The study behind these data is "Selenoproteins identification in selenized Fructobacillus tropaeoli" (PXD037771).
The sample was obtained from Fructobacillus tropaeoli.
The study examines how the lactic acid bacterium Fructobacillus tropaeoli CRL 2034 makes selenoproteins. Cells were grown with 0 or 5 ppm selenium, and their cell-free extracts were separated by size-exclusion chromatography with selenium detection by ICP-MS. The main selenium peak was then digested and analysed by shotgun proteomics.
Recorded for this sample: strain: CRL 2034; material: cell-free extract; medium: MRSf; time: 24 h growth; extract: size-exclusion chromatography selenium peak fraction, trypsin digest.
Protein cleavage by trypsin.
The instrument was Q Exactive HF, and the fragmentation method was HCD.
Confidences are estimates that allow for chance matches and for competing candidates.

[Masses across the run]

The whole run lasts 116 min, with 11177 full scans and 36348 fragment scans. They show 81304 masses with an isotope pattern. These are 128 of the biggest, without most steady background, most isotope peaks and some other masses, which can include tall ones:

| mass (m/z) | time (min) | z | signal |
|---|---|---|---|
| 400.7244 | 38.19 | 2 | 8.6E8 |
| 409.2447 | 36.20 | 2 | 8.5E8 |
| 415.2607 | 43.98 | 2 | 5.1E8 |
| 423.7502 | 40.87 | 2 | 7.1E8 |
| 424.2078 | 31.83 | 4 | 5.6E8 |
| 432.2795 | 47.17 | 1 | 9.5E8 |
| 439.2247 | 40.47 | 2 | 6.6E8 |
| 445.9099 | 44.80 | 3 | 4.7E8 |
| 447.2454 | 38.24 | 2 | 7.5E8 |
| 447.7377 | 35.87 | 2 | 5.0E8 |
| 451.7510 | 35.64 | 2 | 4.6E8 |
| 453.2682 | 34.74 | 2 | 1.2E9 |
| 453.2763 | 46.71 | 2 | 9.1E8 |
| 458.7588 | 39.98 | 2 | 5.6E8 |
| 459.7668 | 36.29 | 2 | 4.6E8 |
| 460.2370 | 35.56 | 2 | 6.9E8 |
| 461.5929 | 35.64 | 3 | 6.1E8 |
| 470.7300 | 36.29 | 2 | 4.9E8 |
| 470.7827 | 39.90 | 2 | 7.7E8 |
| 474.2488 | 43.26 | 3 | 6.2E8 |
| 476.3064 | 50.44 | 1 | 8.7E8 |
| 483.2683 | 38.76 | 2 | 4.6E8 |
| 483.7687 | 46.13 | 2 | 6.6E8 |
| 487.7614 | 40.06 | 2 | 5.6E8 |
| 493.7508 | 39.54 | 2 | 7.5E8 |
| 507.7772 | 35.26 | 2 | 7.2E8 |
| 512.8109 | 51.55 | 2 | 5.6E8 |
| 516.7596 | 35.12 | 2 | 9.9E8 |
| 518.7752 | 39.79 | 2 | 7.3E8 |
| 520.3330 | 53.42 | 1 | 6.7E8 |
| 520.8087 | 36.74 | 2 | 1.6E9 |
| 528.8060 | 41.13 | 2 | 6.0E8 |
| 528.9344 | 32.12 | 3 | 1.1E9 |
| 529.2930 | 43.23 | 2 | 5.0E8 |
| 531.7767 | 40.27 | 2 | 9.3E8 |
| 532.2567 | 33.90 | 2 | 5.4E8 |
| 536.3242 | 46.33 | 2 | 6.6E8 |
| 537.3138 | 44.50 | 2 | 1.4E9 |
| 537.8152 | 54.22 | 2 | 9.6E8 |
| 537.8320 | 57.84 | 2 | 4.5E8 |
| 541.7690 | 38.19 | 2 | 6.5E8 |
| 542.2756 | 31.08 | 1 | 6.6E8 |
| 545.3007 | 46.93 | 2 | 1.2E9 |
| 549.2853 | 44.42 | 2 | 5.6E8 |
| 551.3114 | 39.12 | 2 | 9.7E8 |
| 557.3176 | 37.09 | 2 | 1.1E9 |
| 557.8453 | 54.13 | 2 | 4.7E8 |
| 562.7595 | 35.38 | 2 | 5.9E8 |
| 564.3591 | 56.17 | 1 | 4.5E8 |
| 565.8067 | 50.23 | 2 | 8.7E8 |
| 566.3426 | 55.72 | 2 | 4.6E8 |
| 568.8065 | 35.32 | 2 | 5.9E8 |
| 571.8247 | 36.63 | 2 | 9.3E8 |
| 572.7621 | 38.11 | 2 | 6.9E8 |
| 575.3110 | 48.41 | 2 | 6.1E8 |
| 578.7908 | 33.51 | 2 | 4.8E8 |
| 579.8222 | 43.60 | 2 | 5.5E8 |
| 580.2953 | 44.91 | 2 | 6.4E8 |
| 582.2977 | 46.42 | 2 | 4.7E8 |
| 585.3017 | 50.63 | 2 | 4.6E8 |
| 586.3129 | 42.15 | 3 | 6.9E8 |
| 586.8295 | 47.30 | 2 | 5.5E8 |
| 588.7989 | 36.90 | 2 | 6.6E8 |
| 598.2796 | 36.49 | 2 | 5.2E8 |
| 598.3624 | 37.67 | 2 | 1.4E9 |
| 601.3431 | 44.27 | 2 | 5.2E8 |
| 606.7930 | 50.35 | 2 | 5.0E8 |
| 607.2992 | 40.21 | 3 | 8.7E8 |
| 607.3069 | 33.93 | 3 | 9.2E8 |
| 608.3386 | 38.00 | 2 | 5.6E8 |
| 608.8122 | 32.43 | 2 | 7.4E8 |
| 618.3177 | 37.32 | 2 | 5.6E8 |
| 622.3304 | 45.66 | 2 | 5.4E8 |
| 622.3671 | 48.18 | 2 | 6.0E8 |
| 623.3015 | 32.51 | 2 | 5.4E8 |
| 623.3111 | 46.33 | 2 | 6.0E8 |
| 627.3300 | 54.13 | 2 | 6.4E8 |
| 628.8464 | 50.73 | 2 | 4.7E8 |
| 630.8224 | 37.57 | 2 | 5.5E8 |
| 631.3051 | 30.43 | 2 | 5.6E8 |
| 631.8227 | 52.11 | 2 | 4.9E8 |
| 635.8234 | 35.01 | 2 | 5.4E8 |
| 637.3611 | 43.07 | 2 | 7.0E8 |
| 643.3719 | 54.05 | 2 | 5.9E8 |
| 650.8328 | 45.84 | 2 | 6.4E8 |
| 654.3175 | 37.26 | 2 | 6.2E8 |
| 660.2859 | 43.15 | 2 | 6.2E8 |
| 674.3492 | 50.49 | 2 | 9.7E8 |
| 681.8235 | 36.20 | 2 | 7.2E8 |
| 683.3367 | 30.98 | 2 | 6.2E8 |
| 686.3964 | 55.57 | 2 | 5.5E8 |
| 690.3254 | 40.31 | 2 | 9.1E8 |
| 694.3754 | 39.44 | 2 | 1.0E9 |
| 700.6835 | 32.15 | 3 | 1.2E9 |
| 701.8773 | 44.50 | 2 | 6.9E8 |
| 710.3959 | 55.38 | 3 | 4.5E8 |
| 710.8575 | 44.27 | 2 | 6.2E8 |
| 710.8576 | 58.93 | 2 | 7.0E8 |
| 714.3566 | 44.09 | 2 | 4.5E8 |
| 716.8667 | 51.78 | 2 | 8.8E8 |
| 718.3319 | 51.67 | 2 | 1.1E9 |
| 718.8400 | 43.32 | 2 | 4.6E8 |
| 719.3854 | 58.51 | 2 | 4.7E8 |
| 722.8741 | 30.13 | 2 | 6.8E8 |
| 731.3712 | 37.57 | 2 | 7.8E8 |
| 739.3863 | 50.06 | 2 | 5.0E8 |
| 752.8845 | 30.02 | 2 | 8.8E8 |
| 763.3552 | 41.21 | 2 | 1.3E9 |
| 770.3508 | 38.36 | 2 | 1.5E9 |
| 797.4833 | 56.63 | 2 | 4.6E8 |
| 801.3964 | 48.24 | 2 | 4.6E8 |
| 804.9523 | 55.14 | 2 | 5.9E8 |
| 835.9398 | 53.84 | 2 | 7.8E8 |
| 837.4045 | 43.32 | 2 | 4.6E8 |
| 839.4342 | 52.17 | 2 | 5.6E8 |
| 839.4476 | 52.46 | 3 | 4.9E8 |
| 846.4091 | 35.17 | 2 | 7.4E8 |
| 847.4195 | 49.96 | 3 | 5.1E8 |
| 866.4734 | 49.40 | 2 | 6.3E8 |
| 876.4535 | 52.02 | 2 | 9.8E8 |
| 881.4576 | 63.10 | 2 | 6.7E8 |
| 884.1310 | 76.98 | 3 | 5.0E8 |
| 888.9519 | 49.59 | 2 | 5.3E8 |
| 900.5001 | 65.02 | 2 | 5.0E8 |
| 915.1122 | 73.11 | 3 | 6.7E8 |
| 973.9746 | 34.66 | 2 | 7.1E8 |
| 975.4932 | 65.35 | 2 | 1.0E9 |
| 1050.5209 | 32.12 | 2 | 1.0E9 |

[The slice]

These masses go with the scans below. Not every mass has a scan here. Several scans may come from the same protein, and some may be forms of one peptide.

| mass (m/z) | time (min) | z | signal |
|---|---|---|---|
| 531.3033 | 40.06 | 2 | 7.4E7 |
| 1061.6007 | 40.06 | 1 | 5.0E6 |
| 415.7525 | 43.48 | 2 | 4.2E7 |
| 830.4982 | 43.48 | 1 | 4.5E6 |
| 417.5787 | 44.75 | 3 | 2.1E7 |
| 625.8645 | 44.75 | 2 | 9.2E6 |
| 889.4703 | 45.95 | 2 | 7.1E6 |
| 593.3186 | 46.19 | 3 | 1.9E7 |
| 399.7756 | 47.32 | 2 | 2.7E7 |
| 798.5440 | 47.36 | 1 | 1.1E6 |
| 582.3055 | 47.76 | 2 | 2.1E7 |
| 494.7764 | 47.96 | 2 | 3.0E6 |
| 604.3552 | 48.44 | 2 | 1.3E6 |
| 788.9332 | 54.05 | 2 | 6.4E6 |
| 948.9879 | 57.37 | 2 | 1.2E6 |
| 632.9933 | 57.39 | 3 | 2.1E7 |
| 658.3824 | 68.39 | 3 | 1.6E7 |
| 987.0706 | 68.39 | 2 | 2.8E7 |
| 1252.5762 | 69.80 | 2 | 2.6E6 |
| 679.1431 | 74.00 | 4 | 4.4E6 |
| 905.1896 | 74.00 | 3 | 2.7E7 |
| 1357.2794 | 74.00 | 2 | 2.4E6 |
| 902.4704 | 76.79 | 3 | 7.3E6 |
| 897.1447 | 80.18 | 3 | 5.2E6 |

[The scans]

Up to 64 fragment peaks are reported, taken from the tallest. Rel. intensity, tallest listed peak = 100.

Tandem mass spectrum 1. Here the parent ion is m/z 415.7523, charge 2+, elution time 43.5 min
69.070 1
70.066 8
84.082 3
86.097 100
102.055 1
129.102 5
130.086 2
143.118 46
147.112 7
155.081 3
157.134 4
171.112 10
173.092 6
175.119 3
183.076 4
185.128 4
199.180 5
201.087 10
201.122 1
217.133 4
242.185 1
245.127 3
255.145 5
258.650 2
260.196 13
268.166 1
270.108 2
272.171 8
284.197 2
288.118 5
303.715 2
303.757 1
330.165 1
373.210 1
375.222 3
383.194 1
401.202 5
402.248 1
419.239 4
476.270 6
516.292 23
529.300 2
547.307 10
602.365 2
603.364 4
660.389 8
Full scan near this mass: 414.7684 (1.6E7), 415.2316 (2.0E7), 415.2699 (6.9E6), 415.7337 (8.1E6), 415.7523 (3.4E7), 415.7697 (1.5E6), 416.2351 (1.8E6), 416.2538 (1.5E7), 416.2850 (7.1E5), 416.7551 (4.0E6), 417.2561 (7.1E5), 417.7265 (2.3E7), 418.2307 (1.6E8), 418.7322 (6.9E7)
Likeliest peptide: GLLATDLK [very high]
Source protein: Malic enzyme (SfcA) (R53137_KAKDMLNK_00193, A0ABM9MMW9)
Ion assignments: 86.097 is imm L/I, 143.118 is a2, 260.196 is y2, 547.307 is y5, 171.112 is b2, 660.389 is y6, 147.112 is y1, 173.092 is int(AT), 476.270 is y4, 401.202 is int(LATD), 288.118 is int(ATD), 129.102 is y1-H2O, 185.128 is int(LA), 157.134 is int(LA-CO), 155.081 is int(AT-H2O), 84.082 is imm K-NH3, 375.222 is y3, 270.108 is int(ATD-H2O), 284.197 is b3, 130.086 is y1-NH3, 529.300 is y5-H2O, 242.185 is y2-H2O, 330.165 is int(TDL)

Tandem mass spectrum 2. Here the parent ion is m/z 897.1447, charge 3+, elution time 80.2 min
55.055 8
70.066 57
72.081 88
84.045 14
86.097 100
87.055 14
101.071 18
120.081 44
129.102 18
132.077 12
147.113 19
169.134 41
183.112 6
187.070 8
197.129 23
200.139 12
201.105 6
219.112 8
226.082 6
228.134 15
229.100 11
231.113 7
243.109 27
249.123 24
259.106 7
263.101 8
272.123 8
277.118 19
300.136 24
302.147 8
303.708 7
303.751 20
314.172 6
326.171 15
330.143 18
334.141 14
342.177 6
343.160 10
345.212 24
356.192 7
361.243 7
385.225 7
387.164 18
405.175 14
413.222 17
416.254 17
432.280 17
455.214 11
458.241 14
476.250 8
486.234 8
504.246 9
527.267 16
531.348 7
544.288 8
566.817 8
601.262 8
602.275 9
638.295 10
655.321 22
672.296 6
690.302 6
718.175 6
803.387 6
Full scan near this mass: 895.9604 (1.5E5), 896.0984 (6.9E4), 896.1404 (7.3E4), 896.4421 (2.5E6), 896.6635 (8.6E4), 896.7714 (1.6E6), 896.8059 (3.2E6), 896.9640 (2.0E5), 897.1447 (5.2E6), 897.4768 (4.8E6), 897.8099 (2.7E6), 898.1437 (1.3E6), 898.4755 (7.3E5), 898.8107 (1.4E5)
Likeliest peptide: EFAGVDALPMALNQVPVEEFVATIK selected as M+1 [high]
Source protein: Malic enzyme (SfcA) (R53137_KAKDMLNK_00193, A0ABM9MMW9)
Ion assignments: 86.097 is imm L/I, 72.081 is imm V, 70.066 is imm P, 120.081 is imm F, 169.134 is int(VP-CO), 243.109 is int(NQ), 300.136 is int(PMA), 249.123 is a2, 197.129 is int(VP), 655.321 is int(PMALNQ), 277.118 is b2, 147.113 is y1, 101.071 is imm Q, 387.164 is b4-H2O, 129.102 is y1-H2O, 330.143 is b3-H2O, 413.222 is int(ALPM), 432.280 is y4, 527.267 is int(PMALN), 228.134 is int(LN), 326.171 is int(PVE), 405.175 is b4, 84.045 is imm E-H2O, 87.055 is imm N, 200.139 is int(LN-CO), 229.100 is int(PM), 455.214 is int(PVEE), 343.160 is int(AGVD), 504.246 is b5, 566.817 is y10++, 486.234 is b5-H2O, 219.112 is int(FA), 601.262 is b6-H2O, 476.250 is a5, 272.123 is int(GVD), 187.070 is int(DA), 531.348 is y5, 259.106 is b2-H2O, 356.192 is int(LNQ), 361.243 is y3, 690.302 is b7, 672.296 is b7-H2O, 342.177 is int(NQV), 803.387 is b8, 201.105 is int(PM-CO)

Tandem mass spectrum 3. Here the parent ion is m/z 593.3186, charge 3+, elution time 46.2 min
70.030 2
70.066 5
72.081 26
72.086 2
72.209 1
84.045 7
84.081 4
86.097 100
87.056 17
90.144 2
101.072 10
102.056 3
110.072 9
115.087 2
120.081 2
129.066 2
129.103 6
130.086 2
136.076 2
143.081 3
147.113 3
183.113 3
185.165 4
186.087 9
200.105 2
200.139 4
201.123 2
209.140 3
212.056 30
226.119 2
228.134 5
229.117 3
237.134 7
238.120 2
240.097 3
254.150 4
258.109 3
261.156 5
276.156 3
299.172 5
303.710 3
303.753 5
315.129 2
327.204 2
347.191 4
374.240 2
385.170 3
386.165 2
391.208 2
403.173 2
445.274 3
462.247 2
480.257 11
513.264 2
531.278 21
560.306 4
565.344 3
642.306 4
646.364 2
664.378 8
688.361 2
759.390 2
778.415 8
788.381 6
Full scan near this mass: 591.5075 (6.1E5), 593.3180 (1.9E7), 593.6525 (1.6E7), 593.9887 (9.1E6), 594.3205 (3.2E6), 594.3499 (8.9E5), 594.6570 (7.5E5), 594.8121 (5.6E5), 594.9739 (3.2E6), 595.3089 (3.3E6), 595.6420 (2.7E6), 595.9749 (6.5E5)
Likeliest peptide: HVATALANLVEQPSAEK [very high]
Source protein: Malic enzyme (SfcA) (R53137_KAKDMLNK_00193, A0ABM9MMW9)
Ion assignments: 86.097 is imm L/I, 72.081 is imm V, 531.278 is y5, 87.056 is imm N, 480.257 is b5, 101.072 is imm Q, 110.072 is imm H, 186.087 is int(AN), 664.378 is b7, 778.415 is b8, 84.045 is imm E-H2O, 237.134 is b2, 129.103 is y1-H2O, 788.381 is y7, 228.134 is int(NL), 299.172 is int(LAN), 70.066 is imm P, 200.139 is int(NL-CO), 642.306 is y6-NH3, 560.306 is b11++, 347.191 is y3, 84.081 is imm K-NH3, 229.117 is int(VE), 209.140 is a2, 102.056 is imm E, 147.113 is y1, 240.097 is int(EQ-H2O), 385.170 is int(PSAE), 276.156 is y2, 258.109 is int(EQ), 130.086 is y1-NH3, 462.247 is b5-H2O, 391.208 is b4-H2O, 327.204 is int(NLV), 513.264 is y5-H2O, 226.119 is int(QP), 646.364 is b7-H2O, 201.123 is int(VE-CO)

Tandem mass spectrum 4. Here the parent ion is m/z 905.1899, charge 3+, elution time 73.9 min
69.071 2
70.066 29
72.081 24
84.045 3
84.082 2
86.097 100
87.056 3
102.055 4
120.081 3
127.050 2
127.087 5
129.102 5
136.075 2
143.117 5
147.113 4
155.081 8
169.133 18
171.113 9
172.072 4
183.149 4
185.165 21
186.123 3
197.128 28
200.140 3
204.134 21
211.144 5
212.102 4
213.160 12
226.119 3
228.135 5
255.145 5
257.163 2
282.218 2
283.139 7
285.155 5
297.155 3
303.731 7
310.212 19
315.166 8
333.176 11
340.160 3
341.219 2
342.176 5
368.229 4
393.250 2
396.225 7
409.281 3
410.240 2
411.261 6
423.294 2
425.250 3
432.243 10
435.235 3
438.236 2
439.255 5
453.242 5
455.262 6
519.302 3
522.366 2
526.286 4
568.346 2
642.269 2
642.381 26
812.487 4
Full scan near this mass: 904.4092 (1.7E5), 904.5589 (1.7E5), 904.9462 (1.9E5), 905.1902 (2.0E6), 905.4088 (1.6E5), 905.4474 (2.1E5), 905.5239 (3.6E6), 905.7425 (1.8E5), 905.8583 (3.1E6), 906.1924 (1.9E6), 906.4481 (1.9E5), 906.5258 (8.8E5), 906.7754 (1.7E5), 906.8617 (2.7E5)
Likeliest peptide: LVPVITDGSAVLGLGNIGPGAGLPIVEGK [high]
Source protein: Malic enzyme (SfcA) (R53137_KAKDMLNK_00193, A0ABM9MMW9)
Ion assignments: 86.097 is imm L/I, 70.066 is imm P, 197.128 is int(VP), 642.381 is y6, 72.081 is imm V, 185.165 is a2, 204.134 is y2, 310.212 is b3, 169.133 is int(VP-CO), 213.160 is b2, 333.176 is y3, 432.243 is y4, 171.113 is int(AV), 315.166 is y3-H2O, 155.081 is int(GP), 396.225 is int(PGAGL), 283.139 is int(GPGA), 411.261 is int(PVIT), 143.117 is int(AV-CO), 127.087 is int(GP-CO), 228.135 is int(NI), 439.255 is int(PIVE), 211.144 is int(LP), 342.176 is int(GLGN), 129.102 is y1-H2O, 285.155 is int(LGN), 102.055 is imm E, 172.072 is int(GN), 183.149 is int(LP-CO), 147.113 is y1, 212.102 is int(GPG), 812.487 is y8, 526.286 is int(PVITD), 200.140 is int(NI-CO), 226.119 is int(PGA), 519.302 is y11++, 409.281 is b4, 84.045 is imm E-H2O, 87.056 is imm N, 186.123 is y2-H2O, 84.082 is imm K-NH3, 423.294 is int(LPIV), 282.218 is a3, 341.219 is int(AVLG), 522.366 is b5

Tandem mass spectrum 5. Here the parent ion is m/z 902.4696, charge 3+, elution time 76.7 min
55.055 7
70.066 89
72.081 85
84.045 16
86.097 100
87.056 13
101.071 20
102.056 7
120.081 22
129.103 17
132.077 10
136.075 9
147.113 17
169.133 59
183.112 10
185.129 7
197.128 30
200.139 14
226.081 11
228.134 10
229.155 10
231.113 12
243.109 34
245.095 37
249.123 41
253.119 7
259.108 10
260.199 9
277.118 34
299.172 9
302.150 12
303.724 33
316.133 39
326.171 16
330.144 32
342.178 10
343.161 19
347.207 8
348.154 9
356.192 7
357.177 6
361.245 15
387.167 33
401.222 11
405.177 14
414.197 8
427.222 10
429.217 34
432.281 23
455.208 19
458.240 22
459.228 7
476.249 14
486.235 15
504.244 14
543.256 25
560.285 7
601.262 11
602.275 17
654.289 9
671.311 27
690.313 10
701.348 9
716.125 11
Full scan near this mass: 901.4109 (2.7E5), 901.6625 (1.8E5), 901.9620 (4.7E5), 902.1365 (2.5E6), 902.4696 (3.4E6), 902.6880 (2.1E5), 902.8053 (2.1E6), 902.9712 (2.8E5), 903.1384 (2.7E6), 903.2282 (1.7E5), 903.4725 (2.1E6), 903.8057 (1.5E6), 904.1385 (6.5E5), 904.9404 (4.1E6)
Likeliest peptide: EFAGVDALPM(+15.99)ALNQVPVEEFVATIK selected as M+1 [high]
Source protein: Malic enzyme (SfcA) (R53137_KAKDMLNK_00193, A0ABM9MMW9)
Ion assignments: 86.097 is imm L/I, 70.066 is imm P, 72.081 is imm V, 169.133 is int(VP-CO), 249.123 is a2, 316.133 is int(PM(+15.99)A), 245.095 is int(PM(+15.99)), 429.217 is int(ALPM(+15.99)), 243.109 is int(NQ), 277.118 is b2, 387.167 is b4-H2O, 330.144 is b3-H2O, 197.128 is int(VP), 543.256 is int(PM(+15.99)ALN), 432.281 is y4, 120.081 is imm F, 101.071 is imm Q, 343.161 is int(AGVD), 147.113 is y1, 129.103 is y1-H2O, 326.171 is int(PVE), 84.045 is imm E-H2O, 486.235 is b5-H2O, 361.245 is y3, 476.249 is a5, 200.139 is int(LN-CO), 504.244 is b5, 405.177 is b4, 87.056 is imm N, 601.262 is b6-H2O, 228.134 is int(LN), 342.178 is int(NQV), 690.313 is b7, 259.108 is b2-H2O, 701.348 is int(PVEEFV), 260.199 is y2, 348.154 is b3, 299.172 is int(ALN), 185.129 is int(AL), 356.192 is int(LNQ), 102.056 is a1

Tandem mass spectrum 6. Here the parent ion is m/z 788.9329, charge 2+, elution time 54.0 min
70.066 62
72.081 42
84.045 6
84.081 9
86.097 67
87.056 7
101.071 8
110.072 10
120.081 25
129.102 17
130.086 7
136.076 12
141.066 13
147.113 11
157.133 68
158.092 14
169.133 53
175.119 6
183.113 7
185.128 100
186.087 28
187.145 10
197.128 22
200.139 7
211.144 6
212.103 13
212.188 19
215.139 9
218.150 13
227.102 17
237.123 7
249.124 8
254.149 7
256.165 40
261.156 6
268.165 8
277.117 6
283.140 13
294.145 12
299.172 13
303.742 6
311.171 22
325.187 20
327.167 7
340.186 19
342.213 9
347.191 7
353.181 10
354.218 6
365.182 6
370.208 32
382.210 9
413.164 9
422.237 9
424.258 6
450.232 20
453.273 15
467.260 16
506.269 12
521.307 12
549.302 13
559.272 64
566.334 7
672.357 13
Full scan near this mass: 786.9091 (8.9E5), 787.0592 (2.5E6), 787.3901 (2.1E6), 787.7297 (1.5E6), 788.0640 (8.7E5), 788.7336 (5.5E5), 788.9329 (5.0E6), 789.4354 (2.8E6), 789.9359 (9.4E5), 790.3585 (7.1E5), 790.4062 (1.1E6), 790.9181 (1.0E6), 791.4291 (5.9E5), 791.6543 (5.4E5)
Likeliest peptide: ALANPVPEILPDEAK [very high]
Source protein: Malic enzyme (SfcA) (R53137_KAKDMLNK_00193, A0ABM9MMW9)
Ion assignments: 185.128 is b2, 157.133 is a2, 86.097 is imm L/I, 559.272 is y5, 70.066 is imm P, 169.133 is int(PV-CO), 72.081 is imm V, 256.165 is b3, 370.208 is b4, 186.087 is int(AN), 197.128 is int(PV), 311.171 is int(NPV), 450.232 is b5-NH3, 340.186 is int(PEI), 129.102 is y1-H2O, 227.102 is int(PE), 467.260 is b5, 453.273 is int(PEIL), 158.092 is int(AN-CO), 283.140 is int(ANP), 218.150 is y2, 549.302 is b6-NH3, 212.103 is int(NP), 672.357 is y6, 299.172 is int(LAN), 506.269 is y9++, 147.113 is y1, 353.181 is b4-NH3, 382.210 is int(ANPV), 342.213 is a4, 84.081 is imm K-NH3, 413.164 is int(PDEA), 566.334 is b6, 200.139 is y2-H2O, 87.056 is imm N, 130.086 is y1-NH3, 347.191 is y3, 211.144 is int(LP), 84.045 is imm E-H2O

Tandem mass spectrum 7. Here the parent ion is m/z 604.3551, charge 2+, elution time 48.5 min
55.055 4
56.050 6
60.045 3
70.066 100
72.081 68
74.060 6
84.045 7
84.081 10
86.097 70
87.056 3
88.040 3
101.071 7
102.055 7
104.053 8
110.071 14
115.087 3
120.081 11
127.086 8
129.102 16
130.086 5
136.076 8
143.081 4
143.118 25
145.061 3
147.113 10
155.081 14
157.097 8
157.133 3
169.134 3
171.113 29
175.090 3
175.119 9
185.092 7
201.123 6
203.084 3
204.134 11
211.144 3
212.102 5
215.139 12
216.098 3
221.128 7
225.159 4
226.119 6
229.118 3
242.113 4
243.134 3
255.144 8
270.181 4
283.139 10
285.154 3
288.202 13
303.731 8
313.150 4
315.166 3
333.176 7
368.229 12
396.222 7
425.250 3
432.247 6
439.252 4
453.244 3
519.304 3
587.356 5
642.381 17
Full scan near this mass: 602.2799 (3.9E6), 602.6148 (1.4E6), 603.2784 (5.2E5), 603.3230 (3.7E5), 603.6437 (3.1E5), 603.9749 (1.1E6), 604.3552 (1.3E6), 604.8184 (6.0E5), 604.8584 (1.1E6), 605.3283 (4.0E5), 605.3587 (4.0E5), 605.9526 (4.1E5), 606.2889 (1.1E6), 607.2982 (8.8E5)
Against scan 4, this peptide measures about 1505.85 Da lighter. The peaks in common include scan 4's y1, y2, y3, y4, y6 and y11++.
Likeliest peptide: IGPGAGLPIVEGK [very high]
Source protein: Malic enzyme (SfcA) (R53137_KAKDMLNK_00193, A0ABM9MMW9)
Ion assignments: 70.066 is imm P, 86.097 is imm L/I, 72.081 is imm V, 171.113 is b2, 143.118 is a2, 642.381 is y6, 129.102 is y1-H2O, 155.081 is int(GP), 368.229 is a5, 204.134 is y2, 147.113 is y1, 84.081 is imm K-NH3, 283.139 is int(GPGA), 127.086 is int(GP-CO), 396.222 is b5, 102.055 is imm E, 84.045 is imm E-H2O, 333.176 is y3, 432.247 is y4, 226.119 is int(PGA), 201.123 is int(VE-CO), 212.102 is int(GPG), 130.086 is y1-NH3, 439.252 is int(PIVE), 211.144 is int(LP), 315.166 is y3-H2O, 519.304 is y11++, 425.250 is a6, 453.244 is b6, 229.118 is int(VE)

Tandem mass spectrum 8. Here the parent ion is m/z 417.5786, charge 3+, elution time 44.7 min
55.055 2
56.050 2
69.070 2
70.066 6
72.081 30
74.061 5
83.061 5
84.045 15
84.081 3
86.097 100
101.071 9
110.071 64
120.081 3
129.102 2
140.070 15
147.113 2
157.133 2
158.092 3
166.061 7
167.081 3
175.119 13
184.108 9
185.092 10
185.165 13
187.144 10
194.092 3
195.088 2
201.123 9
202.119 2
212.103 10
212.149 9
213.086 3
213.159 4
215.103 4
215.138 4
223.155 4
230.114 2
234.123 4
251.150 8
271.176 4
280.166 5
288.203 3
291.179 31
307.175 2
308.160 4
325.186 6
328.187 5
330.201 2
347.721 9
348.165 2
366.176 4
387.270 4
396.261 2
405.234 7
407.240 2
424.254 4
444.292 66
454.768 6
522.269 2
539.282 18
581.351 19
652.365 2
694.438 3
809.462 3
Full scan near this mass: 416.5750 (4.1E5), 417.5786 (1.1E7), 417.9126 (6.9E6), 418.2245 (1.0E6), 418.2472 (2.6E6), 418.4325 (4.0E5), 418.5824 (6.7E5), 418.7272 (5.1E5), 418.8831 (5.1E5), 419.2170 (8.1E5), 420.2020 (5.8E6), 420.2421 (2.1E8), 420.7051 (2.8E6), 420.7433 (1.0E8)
Likeliest peptide: QTLVDIHGVIR [very high]
Source protein: Malic enzyme (SfcA) (R53137_KAKDMLNK_00193, A0ABM9MMW9)
Ion assignments: 86.097 is imm L/I, 444.292 is y4, 110.071 is imm H, 291.179 is y5++, 72.081 is imm V, 581.351 is y5, 539.282 is b5-H2O, 84.045 is imm Q-NH3, 185.165 is int(LV-CO), 175.119 is y1, 212.103 is b2-H2O, 187.144 is int(TL-CO), 347.721 is y6++, 101.071 is a1, 251.150 is int(IH), 405.234 is y7++, 454.768 is y8++, 325.186 is b3-H2O, 328.187 is int(LVD), 74.061 is imm T, 387.270 is y3, 424.254 is b4-H2O, 366.176 is int(DIH), 213.159 is int(LV), 271.176 is y2-NH3, 223.155 is int(IH-CO), 215.138 is int(TL), 215.103 is int(VD), 809.462 is y7, 288.203 is y2, 694.438 is y6, 213.086 is b2-NH3, 158.092 is y1-NH3, 652.365 is b6-H2O, 195.088 is int(HG), 407.240 is int(IHGV), 230.114 is b2, 202.119 is a2

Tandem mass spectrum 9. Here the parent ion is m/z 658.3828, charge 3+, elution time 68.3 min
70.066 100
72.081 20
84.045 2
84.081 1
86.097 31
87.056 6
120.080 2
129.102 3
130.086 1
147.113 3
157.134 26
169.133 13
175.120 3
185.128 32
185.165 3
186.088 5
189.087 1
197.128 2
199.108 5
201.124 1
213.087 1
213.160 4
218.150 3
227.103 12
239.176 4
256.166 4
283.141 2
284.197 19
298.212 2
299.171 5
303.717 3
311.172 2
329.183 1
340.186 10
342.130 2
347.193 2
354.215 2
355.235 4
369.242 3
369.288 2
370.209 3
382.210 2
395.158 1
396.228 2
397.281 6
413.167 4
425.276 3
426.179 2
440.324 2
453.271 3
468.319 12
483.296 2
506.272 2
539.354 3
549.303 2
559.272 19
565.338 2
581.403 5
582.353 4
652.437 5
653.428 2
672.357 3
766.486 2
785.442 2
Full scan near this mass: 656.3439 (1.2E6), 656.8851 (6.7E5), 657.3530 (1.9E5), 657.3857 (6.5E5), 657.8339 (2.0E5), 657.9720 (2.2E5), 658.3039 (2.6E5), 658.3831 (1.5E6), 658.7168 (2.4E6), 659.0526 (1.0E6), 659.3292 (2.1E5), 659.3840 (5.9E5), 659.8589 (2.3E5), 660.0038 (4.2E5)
Compared with scan 6, the neutral mass is about 396.28 Da heavier. Shared peaks include scan 6's b2, y1, y2, y3, y5, y6 and y9++. Shifted by that mass: scan 6's b3 to 652.437 (b7 here), b4 to 766.486 (b8 here).
Likeliest peptide: AIVLALANPVPEILPDEAK [very high]
Source protein: Malic enzyme (SfcA) (R53137_KAKDMLNK_00193, A0ABM9MMW9)
Ion assignments: 70.066 is imm P, 185.128 is b2, 86.097 is imm L/I, 157.134 is a2, 72.081 is imm V, 559.272 is y5, 284.197 is b3, 169.133 is int(PV-CO), 227.103 is int(PE), 468.319 is b5, 340.186 is int(PEI), 397.281 is b4, 87.056 is imm N, 581.403 is b6, 199.108 is int(PE-CO), 299.171 is int(LAN), 186.088 is int(AN), 652.437 is b7, 213.160 is int(IV), 413.167 is int(PDEA), 256.166 is int(ALA), 453.271 is int(PEIL), 218.150 is y2, 129.102 is y1-H2O, 185.165 is int(IV-CO), 672.357 is y6, 370.209 is int(ALAN), 147.113 is y1, 298.212 is int(LAL), 197.128 is int(PV), 347.193 is y3, 766.486 is b8, 311.172 is int(NPV), 342.130 is int(PDE), 440.324 is a5, 283.141 is int(ANP), 506.272 is y9++, 369.288 is a4, 84.045 is imm E-H2O, 382.210 is int(ANPV), 785.442 is y7, 84.081 is imm K-NH3, 130.086 is y1-NH3, 329.183 is y3-H2O, 201.124 is y2-NH3, 213.087 is int(PD)

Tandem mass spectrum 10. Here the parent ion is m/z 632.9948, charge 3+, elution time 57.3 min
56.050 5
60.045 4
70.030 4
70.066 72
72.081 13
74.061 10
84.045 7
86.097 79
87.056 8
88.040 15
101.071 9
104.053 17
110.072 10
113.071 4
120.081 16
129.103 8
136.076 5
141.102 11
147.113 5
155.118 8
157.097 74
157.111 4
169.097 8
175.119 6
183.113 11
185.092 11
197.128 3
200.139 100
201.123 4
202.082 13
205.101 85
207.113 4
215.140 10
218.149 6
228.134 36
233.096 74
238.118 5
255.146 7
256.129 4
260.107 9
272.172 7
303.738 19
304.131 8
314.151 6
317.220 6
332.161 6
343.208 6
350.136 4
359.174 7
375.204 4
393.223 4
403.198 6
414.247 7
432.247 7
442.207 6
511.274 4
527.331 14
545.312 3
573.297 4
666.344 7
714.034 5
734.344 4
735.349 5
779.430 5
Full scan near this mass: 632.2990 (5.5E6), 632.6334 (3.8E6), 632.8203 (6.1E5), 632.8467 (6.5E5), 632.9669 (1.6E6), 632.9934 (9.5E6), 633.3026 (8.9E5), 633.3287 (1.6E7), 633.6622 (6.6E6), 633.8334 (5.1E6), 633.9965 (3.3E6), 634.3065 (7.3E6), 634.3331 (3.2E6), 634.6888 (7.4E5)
Likeliest peptide: TMAPSFAGIHLEDIAAPR [high]
Source protein: Malic enzyme (SfcA) (R53137_KAKDMLNK_00193, A0ABM9MMW9)
Ion assignments: 205.101 is a2, 86.097 is imm L/I, 157.097 is int(PS-CO), 233.096 is b2, 70.066 is imm P, 104.053 is imm M, 120.081 is imm F, 88.040 is imm D, 527.331 is y5, 141.102 is int(AP-CO), 185.092 is int(PS), 74.061 is a1, 110.072 is imm H, 169.097 is int(AP), 304.131 is b3, 255.146 is y2-NH3, 84.045 is imm E-H2O, 272.172 is y2, 414.247 is y4, 175.119 is y1, 343.208 is y3, 403.198 is int(APSF), 332.161 is int(PSF), 314.151 is int(PSF-H2O), 238.118 is int(APS-H2O), 511.274 is y9++, 60.045 is imm S, 256.129 is int(APS)

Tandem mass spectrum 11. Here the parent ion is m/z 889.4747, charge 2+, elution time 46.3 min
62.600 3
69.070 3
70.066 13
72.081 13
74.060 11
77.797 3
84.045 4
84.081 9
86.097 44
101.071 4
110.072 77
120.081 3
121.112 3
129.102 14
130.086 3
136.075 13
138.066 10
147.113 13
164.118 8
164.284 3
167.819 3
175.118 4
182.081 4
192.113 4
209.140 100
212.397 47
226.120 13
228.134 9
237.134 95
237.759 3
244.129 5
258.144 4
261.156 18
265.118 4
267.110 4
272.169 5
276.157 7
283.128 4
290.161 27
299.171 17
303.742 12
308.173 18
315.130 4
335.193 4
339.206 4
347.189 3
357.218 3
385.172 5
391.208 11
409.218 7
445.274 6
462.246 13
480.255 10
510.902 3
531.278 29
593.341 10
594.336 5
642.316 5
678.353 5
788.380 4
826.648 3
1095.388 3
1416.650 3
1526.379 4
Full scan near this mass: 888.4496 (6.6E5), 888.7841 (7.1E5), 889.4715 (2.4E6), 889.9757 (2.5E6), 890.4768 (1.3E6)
The same neutral mass as scan 3, in a different charge state and at about the same time. The peaks in common include scan 3's b2, b5, y1, y2, y3, y5 and y7.
Likeliest peptide: HVATALANLVEQPSAEK [very high]
Source protein: Malic enzyme (SfcA) (R53137_KAKDMLNK_00193, A0ABM9MMW9)
Ion assignments: 209.140 is a2, 237.134 is b2, 110.072 is imm H, 86.097 is imm L/I, 531.278 is y5, 290.161 is b3-H2O, 308.173 is b3, 299.171 is int(LAN), 129.102 is y1-H2O, 226.120 is int(QP), 147.113 is y1, 70.066 is imm P, 72.081 is imm V, 462.246 is b5-H2O, 74.060 is imm T, 391.208 is b4-H2O, 480.255 is b5, 593.341 is b6, 228.134 is int(NL), 84.081 is imm K-NH3, 409.218 is b4, 276.157 is y2, 385.172 is int(PSAE), 642.316 is y6-NH3, 244.129 is int(ATA), 101.071 is imm Q, 788.380 is y7, 84.045 is imm E-H2O, 258.144 is y2-H2O, 130.086 is y1-NH3, 347.189 is y3

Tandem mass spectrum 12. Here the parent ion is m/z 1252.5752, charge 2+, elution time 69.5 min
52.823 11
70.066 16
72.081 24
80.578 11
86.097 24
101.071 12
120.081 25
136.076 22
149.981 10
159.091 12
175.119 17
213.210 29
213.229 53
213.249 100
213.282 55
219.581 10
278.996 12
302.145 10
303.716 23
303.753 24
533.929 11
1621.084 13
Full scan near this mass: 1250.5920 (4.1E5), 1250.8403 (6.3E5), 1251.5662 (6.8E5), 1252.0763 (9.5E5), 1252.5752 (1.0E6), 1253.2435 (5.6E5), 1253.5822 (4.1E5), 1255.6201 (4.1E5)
Likeliest peptide: none found

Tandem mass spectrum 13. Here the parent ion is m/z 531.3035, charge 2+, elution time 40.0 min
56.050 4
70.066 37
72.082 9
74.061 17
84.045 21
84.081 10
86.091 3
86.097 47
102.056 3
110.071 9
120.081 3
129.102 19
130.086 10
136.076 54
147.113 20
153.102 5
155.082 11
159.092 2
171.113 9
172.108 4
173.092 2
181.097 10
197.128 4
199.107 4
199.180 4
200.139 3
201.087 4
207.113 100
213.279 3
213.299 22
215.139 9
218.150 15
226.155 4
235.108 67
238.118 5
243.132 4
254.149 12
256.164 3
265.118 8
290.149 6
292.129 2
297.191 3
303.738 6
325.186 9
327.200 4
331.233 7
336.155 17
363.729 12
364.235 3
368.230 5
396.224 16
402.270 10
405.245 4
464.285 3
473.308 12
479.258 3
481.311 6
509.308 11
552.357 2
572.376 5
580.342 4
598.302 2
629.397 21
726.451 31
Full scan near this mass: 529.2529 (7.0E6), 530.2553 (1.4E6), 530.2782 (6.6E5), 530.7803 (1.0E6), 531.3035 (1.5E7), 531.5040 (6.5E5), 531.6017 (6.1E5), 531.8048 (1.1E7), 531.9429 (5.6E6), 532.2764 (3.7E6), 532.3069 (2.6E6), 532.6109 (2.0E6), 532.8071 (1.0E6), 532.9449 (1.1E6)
Likeliest peptide: AYTPGVAALAK [very high]
Source protein: Malic enzyme (SfcA) (R53137_KAKDMLNK_00193, A0ABM9MMW9)
Ion assignments: 207.113 is a2, 235.108 is b2, 136.076 is imm Y, 86.097 is imm L/I, 70.066 is imm P, 726.451 is y8, 629.397 is y7, 147.113 is y1, 129.102 is y1-H2O, 74.061 is imm T, 336.155 is b3, 396.224 is int(PGVAA), 218.150 is y2, 363.729 is y8++, 473.308 is y5, 254.149 is int(PGV), 155.082 is int(PG), 509.308 is int(PGVAAL), 84.081 is imm K-NH3, 402.270 is y4, 130.086 is y1-NH3, 181.097 is int(TP-H2O), 72.082 is imm V, 325.186 is int(PGVA), 171.113 is int(VA), 265.118 is int(YT), 331.233 is y3, 572.376 is y6, 405.245 is y9-H2O++, 199.107 is int(TP), 327.200 is int(AALA), 200.139 is y2-H2O, 256.164 is int(AAL)

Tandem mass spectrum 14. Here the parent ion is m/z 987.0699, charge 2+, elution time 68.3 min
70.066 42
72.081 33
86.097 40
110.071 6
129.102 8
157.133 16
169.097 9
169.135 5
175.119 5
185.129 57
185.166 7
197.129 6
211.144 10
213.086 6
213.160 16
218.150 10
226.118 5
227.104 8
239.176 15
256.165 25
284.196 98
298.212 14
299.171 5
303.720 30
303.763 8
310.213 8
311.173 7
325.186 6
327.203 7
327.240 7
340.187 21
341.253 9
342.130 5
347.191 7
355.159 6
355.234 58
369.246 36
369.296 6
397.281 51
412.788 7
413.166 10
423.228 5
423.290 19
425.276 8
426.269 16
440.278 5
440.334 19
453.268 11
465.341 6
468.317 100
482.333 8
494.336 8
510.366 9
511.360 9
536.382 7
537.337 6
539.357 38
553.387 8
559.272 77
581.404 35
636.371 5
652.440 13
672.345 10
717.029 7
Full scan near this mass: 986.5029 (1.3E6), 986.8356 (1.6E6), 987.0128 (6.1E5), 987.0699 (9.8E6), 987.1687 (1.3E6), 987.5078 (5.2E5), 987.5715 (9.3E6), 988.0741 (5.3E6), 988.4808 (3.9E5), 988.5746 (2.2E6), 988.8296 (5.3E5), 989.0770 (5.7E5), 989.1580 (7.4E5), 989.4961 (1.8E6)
The same neutral mass as scan 9, at another charge and at about the same time. The peaks in common include that scan's b3, b4, b5, b6, b7, y2, y3 and y5.
Likeliest peptide: AIVLALANPVPEILPDEAK [very high]
Source protein: Malic enzyme (SfcA) (R53137_KAKDMLNK_00193, A0ABM9MMW9)
Ion assignments: 468.317 is b5, 284.196 is b3, 559.272 is y5, 185.129 is b2, 397.281 is b4, 70.066 is imm P, 86.097 is imm L/I, 581.404 is b6, 72.081 is imm V, 256.165 is int(ALA), 340.187 is int(PEI), 157.133 is a2, 213.160 is int(IV), 298.212 is int(LAL), 652.440 is b7, 453.268 is int(PEIL), 211.144 is int(LP), 413.166 is int(PDEA), 218.150 is y2, 129.102 is y1-H2O, 227.104 is int(PE), 347.191 is y3, 311.173 is int(NPV), 185.166 is int(IV-CO), 213.086 is int(PD), 197.129 is int(PV), 342.130 is int(PDE), 299.171 is int(LAN), 169.135 is int(PV-CO)

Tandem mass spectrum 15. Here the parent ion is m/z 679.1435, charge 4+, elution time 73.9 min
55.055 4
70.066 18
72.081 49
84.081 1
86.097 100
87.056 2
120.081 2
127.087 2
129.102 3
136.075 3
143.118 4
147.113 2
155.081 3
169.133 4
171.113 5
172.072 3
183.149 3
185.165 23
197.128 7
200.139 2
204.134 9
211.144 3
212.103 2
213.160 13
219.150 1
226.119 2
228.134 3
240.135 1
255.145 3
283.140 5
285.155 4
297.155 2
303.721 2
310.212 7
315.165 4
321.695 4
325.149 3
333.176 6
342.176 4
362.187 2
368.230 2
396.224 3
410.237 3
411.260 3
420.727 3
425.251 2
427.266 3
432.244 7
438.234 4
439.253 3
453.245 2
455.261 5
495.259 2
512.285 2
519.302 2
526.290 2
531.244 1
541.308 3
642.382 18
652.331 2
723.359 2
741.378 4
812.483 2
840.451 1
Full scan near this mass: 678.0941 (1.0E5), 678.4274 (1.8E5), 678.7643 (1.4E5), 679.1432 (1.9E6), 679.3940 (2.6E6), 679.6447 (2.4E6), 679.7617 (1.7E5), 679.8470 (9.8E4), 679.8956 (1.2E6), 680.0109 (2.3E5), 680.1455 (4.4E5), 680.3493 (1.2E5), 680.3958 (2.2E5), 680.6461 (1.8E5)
The same neutral mass as scan 4, at another charge and at about the same time. Shared peaks include scan 4's b3, y1, y2, y3, y4, y6, y8 and y11++.
Likeliest peptide: LVPVITDGSAVLGLGNIGPGAGLPIVEGK [high]
Source protein: Malic enzyme (SfcA) (R53137_KAKDMLNK_00193, A0ABM9MMW9)
Ion assignments: 86.097 is imm L/I, 72.081 is imm V, 185.165 is a2, 70.066 is imm P, 642.382 is y6, 213.160 is b2, 204.134 is y2, 197.128 is int(VP), 432.244 is y4, 310.212 is b3, 333.176 is y3, 171.113 is int(AV), 283.140 is int(GPGA), 169.133 is int(VP-CO), 342.176 is int(GLGN), 321.695 is y6++, 315.165 is y3-H2O, 285.155 is int(LGN), 143.118 is int(AV-CO), 172.072 is int(GN), 183.149 is int(LP-CO), 155.081 is int(GP), 228.134 is int(NI), 211.144 is int(LP), 396.224 is int(PGAGL), 411.260 is int(PVIT), 439.253 is int(PIVE), 129.102 is y1-H2O, 526.290 is int(PVITD), 226.119 is int(PGA), 812.483 is y8, 147.113 is y1, 200.139 is int(NI-CO), 519.302 is y11++, 127.087 is int(GP-CO), 87.056 is imm N, 212.103 is int(GPG), 84.081 is imm K-NH3

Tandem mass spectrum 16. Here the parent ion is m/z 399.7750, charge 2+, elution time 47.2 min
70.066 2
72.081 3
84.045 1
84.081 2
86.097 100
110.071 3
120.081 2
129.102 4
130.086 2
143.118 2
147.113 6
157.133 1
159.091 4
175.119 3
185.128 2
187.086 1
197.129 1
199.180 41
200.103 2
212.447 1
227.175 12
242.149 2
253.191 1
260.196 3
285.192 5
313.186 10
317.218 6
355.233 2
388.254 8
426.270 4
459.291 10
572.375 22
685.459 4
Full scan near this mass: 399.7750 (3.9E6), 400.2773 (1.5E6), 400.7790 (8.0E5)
Likeliest peptide: LLLAAGIK [very high]
Source protein: Malic enzyme (SfcA) (R53137_KAKDMLNK_00193, A0ABM9MMW9)
Ion assignments: 86.097 is imm L/I, 199.180 is a2, 572.375 is y6, 227.175 is b2, 459.291 is y5, 313.186 is int(LAAG), 388.254 is y4, 147.113 is y1, 317.218 is y3, 685.459 is y7, 129.102 is y1-H2O, 260.196 is y2, 185.128 is int(LA), 84.081 is imm K-NH3, 130.086 is y1-NH3, 200.103 is int(AAG), 242.149 is int(AGI), 157.133 is int(LA-CO)

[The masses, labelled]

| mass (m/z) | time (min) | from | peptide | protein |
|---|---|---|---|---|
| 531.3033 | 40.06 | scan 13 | AYTPGVAALAK | Malic enzyme (SfcA) (A0ABM9MMW9) |
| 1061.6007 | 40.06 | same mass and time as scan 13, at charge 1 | AYTPGVAALAK | Malic enzyme (SfcA) (A0ABM9MMW9) |
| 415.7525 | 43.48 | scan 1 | GLLATDLK | Malic enzyme (SfcA) (A0ABM9MMW9) |
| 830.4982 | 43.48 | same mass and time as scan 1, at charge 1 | GLLATDLK | Malic enzyme (SfcA) (A0ABM9MMW9) |
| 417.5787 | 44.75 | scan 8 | QTLVDIHGVIR | Malic enzyme (SfcA) (A0ABM9MMW9) |
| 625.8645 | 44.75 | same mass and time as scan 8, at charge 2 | QTLVDIHGVIR | Malic enzyme (SfcA) (A0ABM9MMW9) |
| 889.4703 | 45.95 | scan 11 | HVATALANLVEQPSAEK | Malic enzyme (SfcA) (A0ABM9MMW9) |
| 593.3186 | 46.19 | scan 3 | HVATALANLVEQPSAEK | Malic enzyme (SfcA) (A0ABM9MMW9) |
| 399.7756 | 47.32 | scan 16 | LLLAAGIK | Malic enzyme (SfcA) (A0ABM9MMW9) |
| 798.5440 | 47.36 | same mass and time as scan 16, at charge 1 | LLLAAGIK | Malic enzyme (SfcA) (A0ABM9MMW9) |
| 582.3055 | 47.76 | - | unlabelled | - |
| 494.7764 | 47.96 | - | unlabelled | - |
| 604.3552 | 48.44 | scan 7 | IGPGAGLPIVEGK | Malic enzyme (SfcA) (A0ABM9MMW9) |
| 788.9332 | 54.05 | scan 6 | ALANPVPEILPDEAK | Malic enzyme (SfcA) (A0ABM9MMW9) |
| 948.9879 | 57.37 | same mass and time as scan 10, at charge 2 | TMAPSFAGIHLEDIAAPR | Malic enzyme (SfcA) (A0ABM9MMW9) |
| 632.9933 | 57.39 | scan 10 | TMAPSFAGIHLEDIAAPR | Malic enzyme (SfcA) (A0ABM9MMW9) |
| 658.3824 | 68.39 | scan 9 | AIVLALANPVPEILPDEAK | Malic enzyme (SfcA) (A0ABM9MMW9) |
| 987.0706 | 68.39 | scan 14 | AIVLALANPVPEILPDEAK | Malic enzyme (SfcA) (A0ABM9MMW9) |
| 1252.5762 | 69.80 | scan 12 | unlabelled | - |
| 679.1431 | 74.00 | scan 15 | LVPVITDGSAVLGLGNIGPGAGLPIVEGK | Malic enzyme (SfcA) (A0ABM9MMW9) |
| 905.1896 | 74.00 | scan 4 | LVPVITDGSAVLGLGNIGPGAGLPIVEGK | Malic enzyme (SfcA) (A0ABM9MMW9) |
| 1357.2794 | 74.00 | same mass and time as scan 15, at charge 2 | LVPVITDGSAVLGLGNIGPGAGLPIVEGK | Malic enzyme (SfcA) (A0ABM9MMW9) |
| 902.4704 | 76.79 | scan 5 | EFAGVDALPM(+15.99)ALNQVPVEEFVATIK selected as M+1 | Malic enzyme (SfcA) (A0ABM9MMW9) |
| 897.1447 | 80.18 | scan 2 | EFAGVDALPMALNQVPVEEFVATIK selected as M+1 | Malic enzyme (SfcA) (A0ABM9MMW9) |

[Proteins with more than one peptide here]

- Scans 1, 2, 3, 4, 5, 6, 7, 8, 9, 10, 11, 13, 14, 15 and 16: 11 peptides of Malic enzyme (SfcA) (R53137_KAKDMLNK_00193, A0ABM9MMW9). These scans cover residues 35-45, 63-91, 97-139, 202-209, 211-221, 277-295, 325-332 and 341-357 of its 383 residues.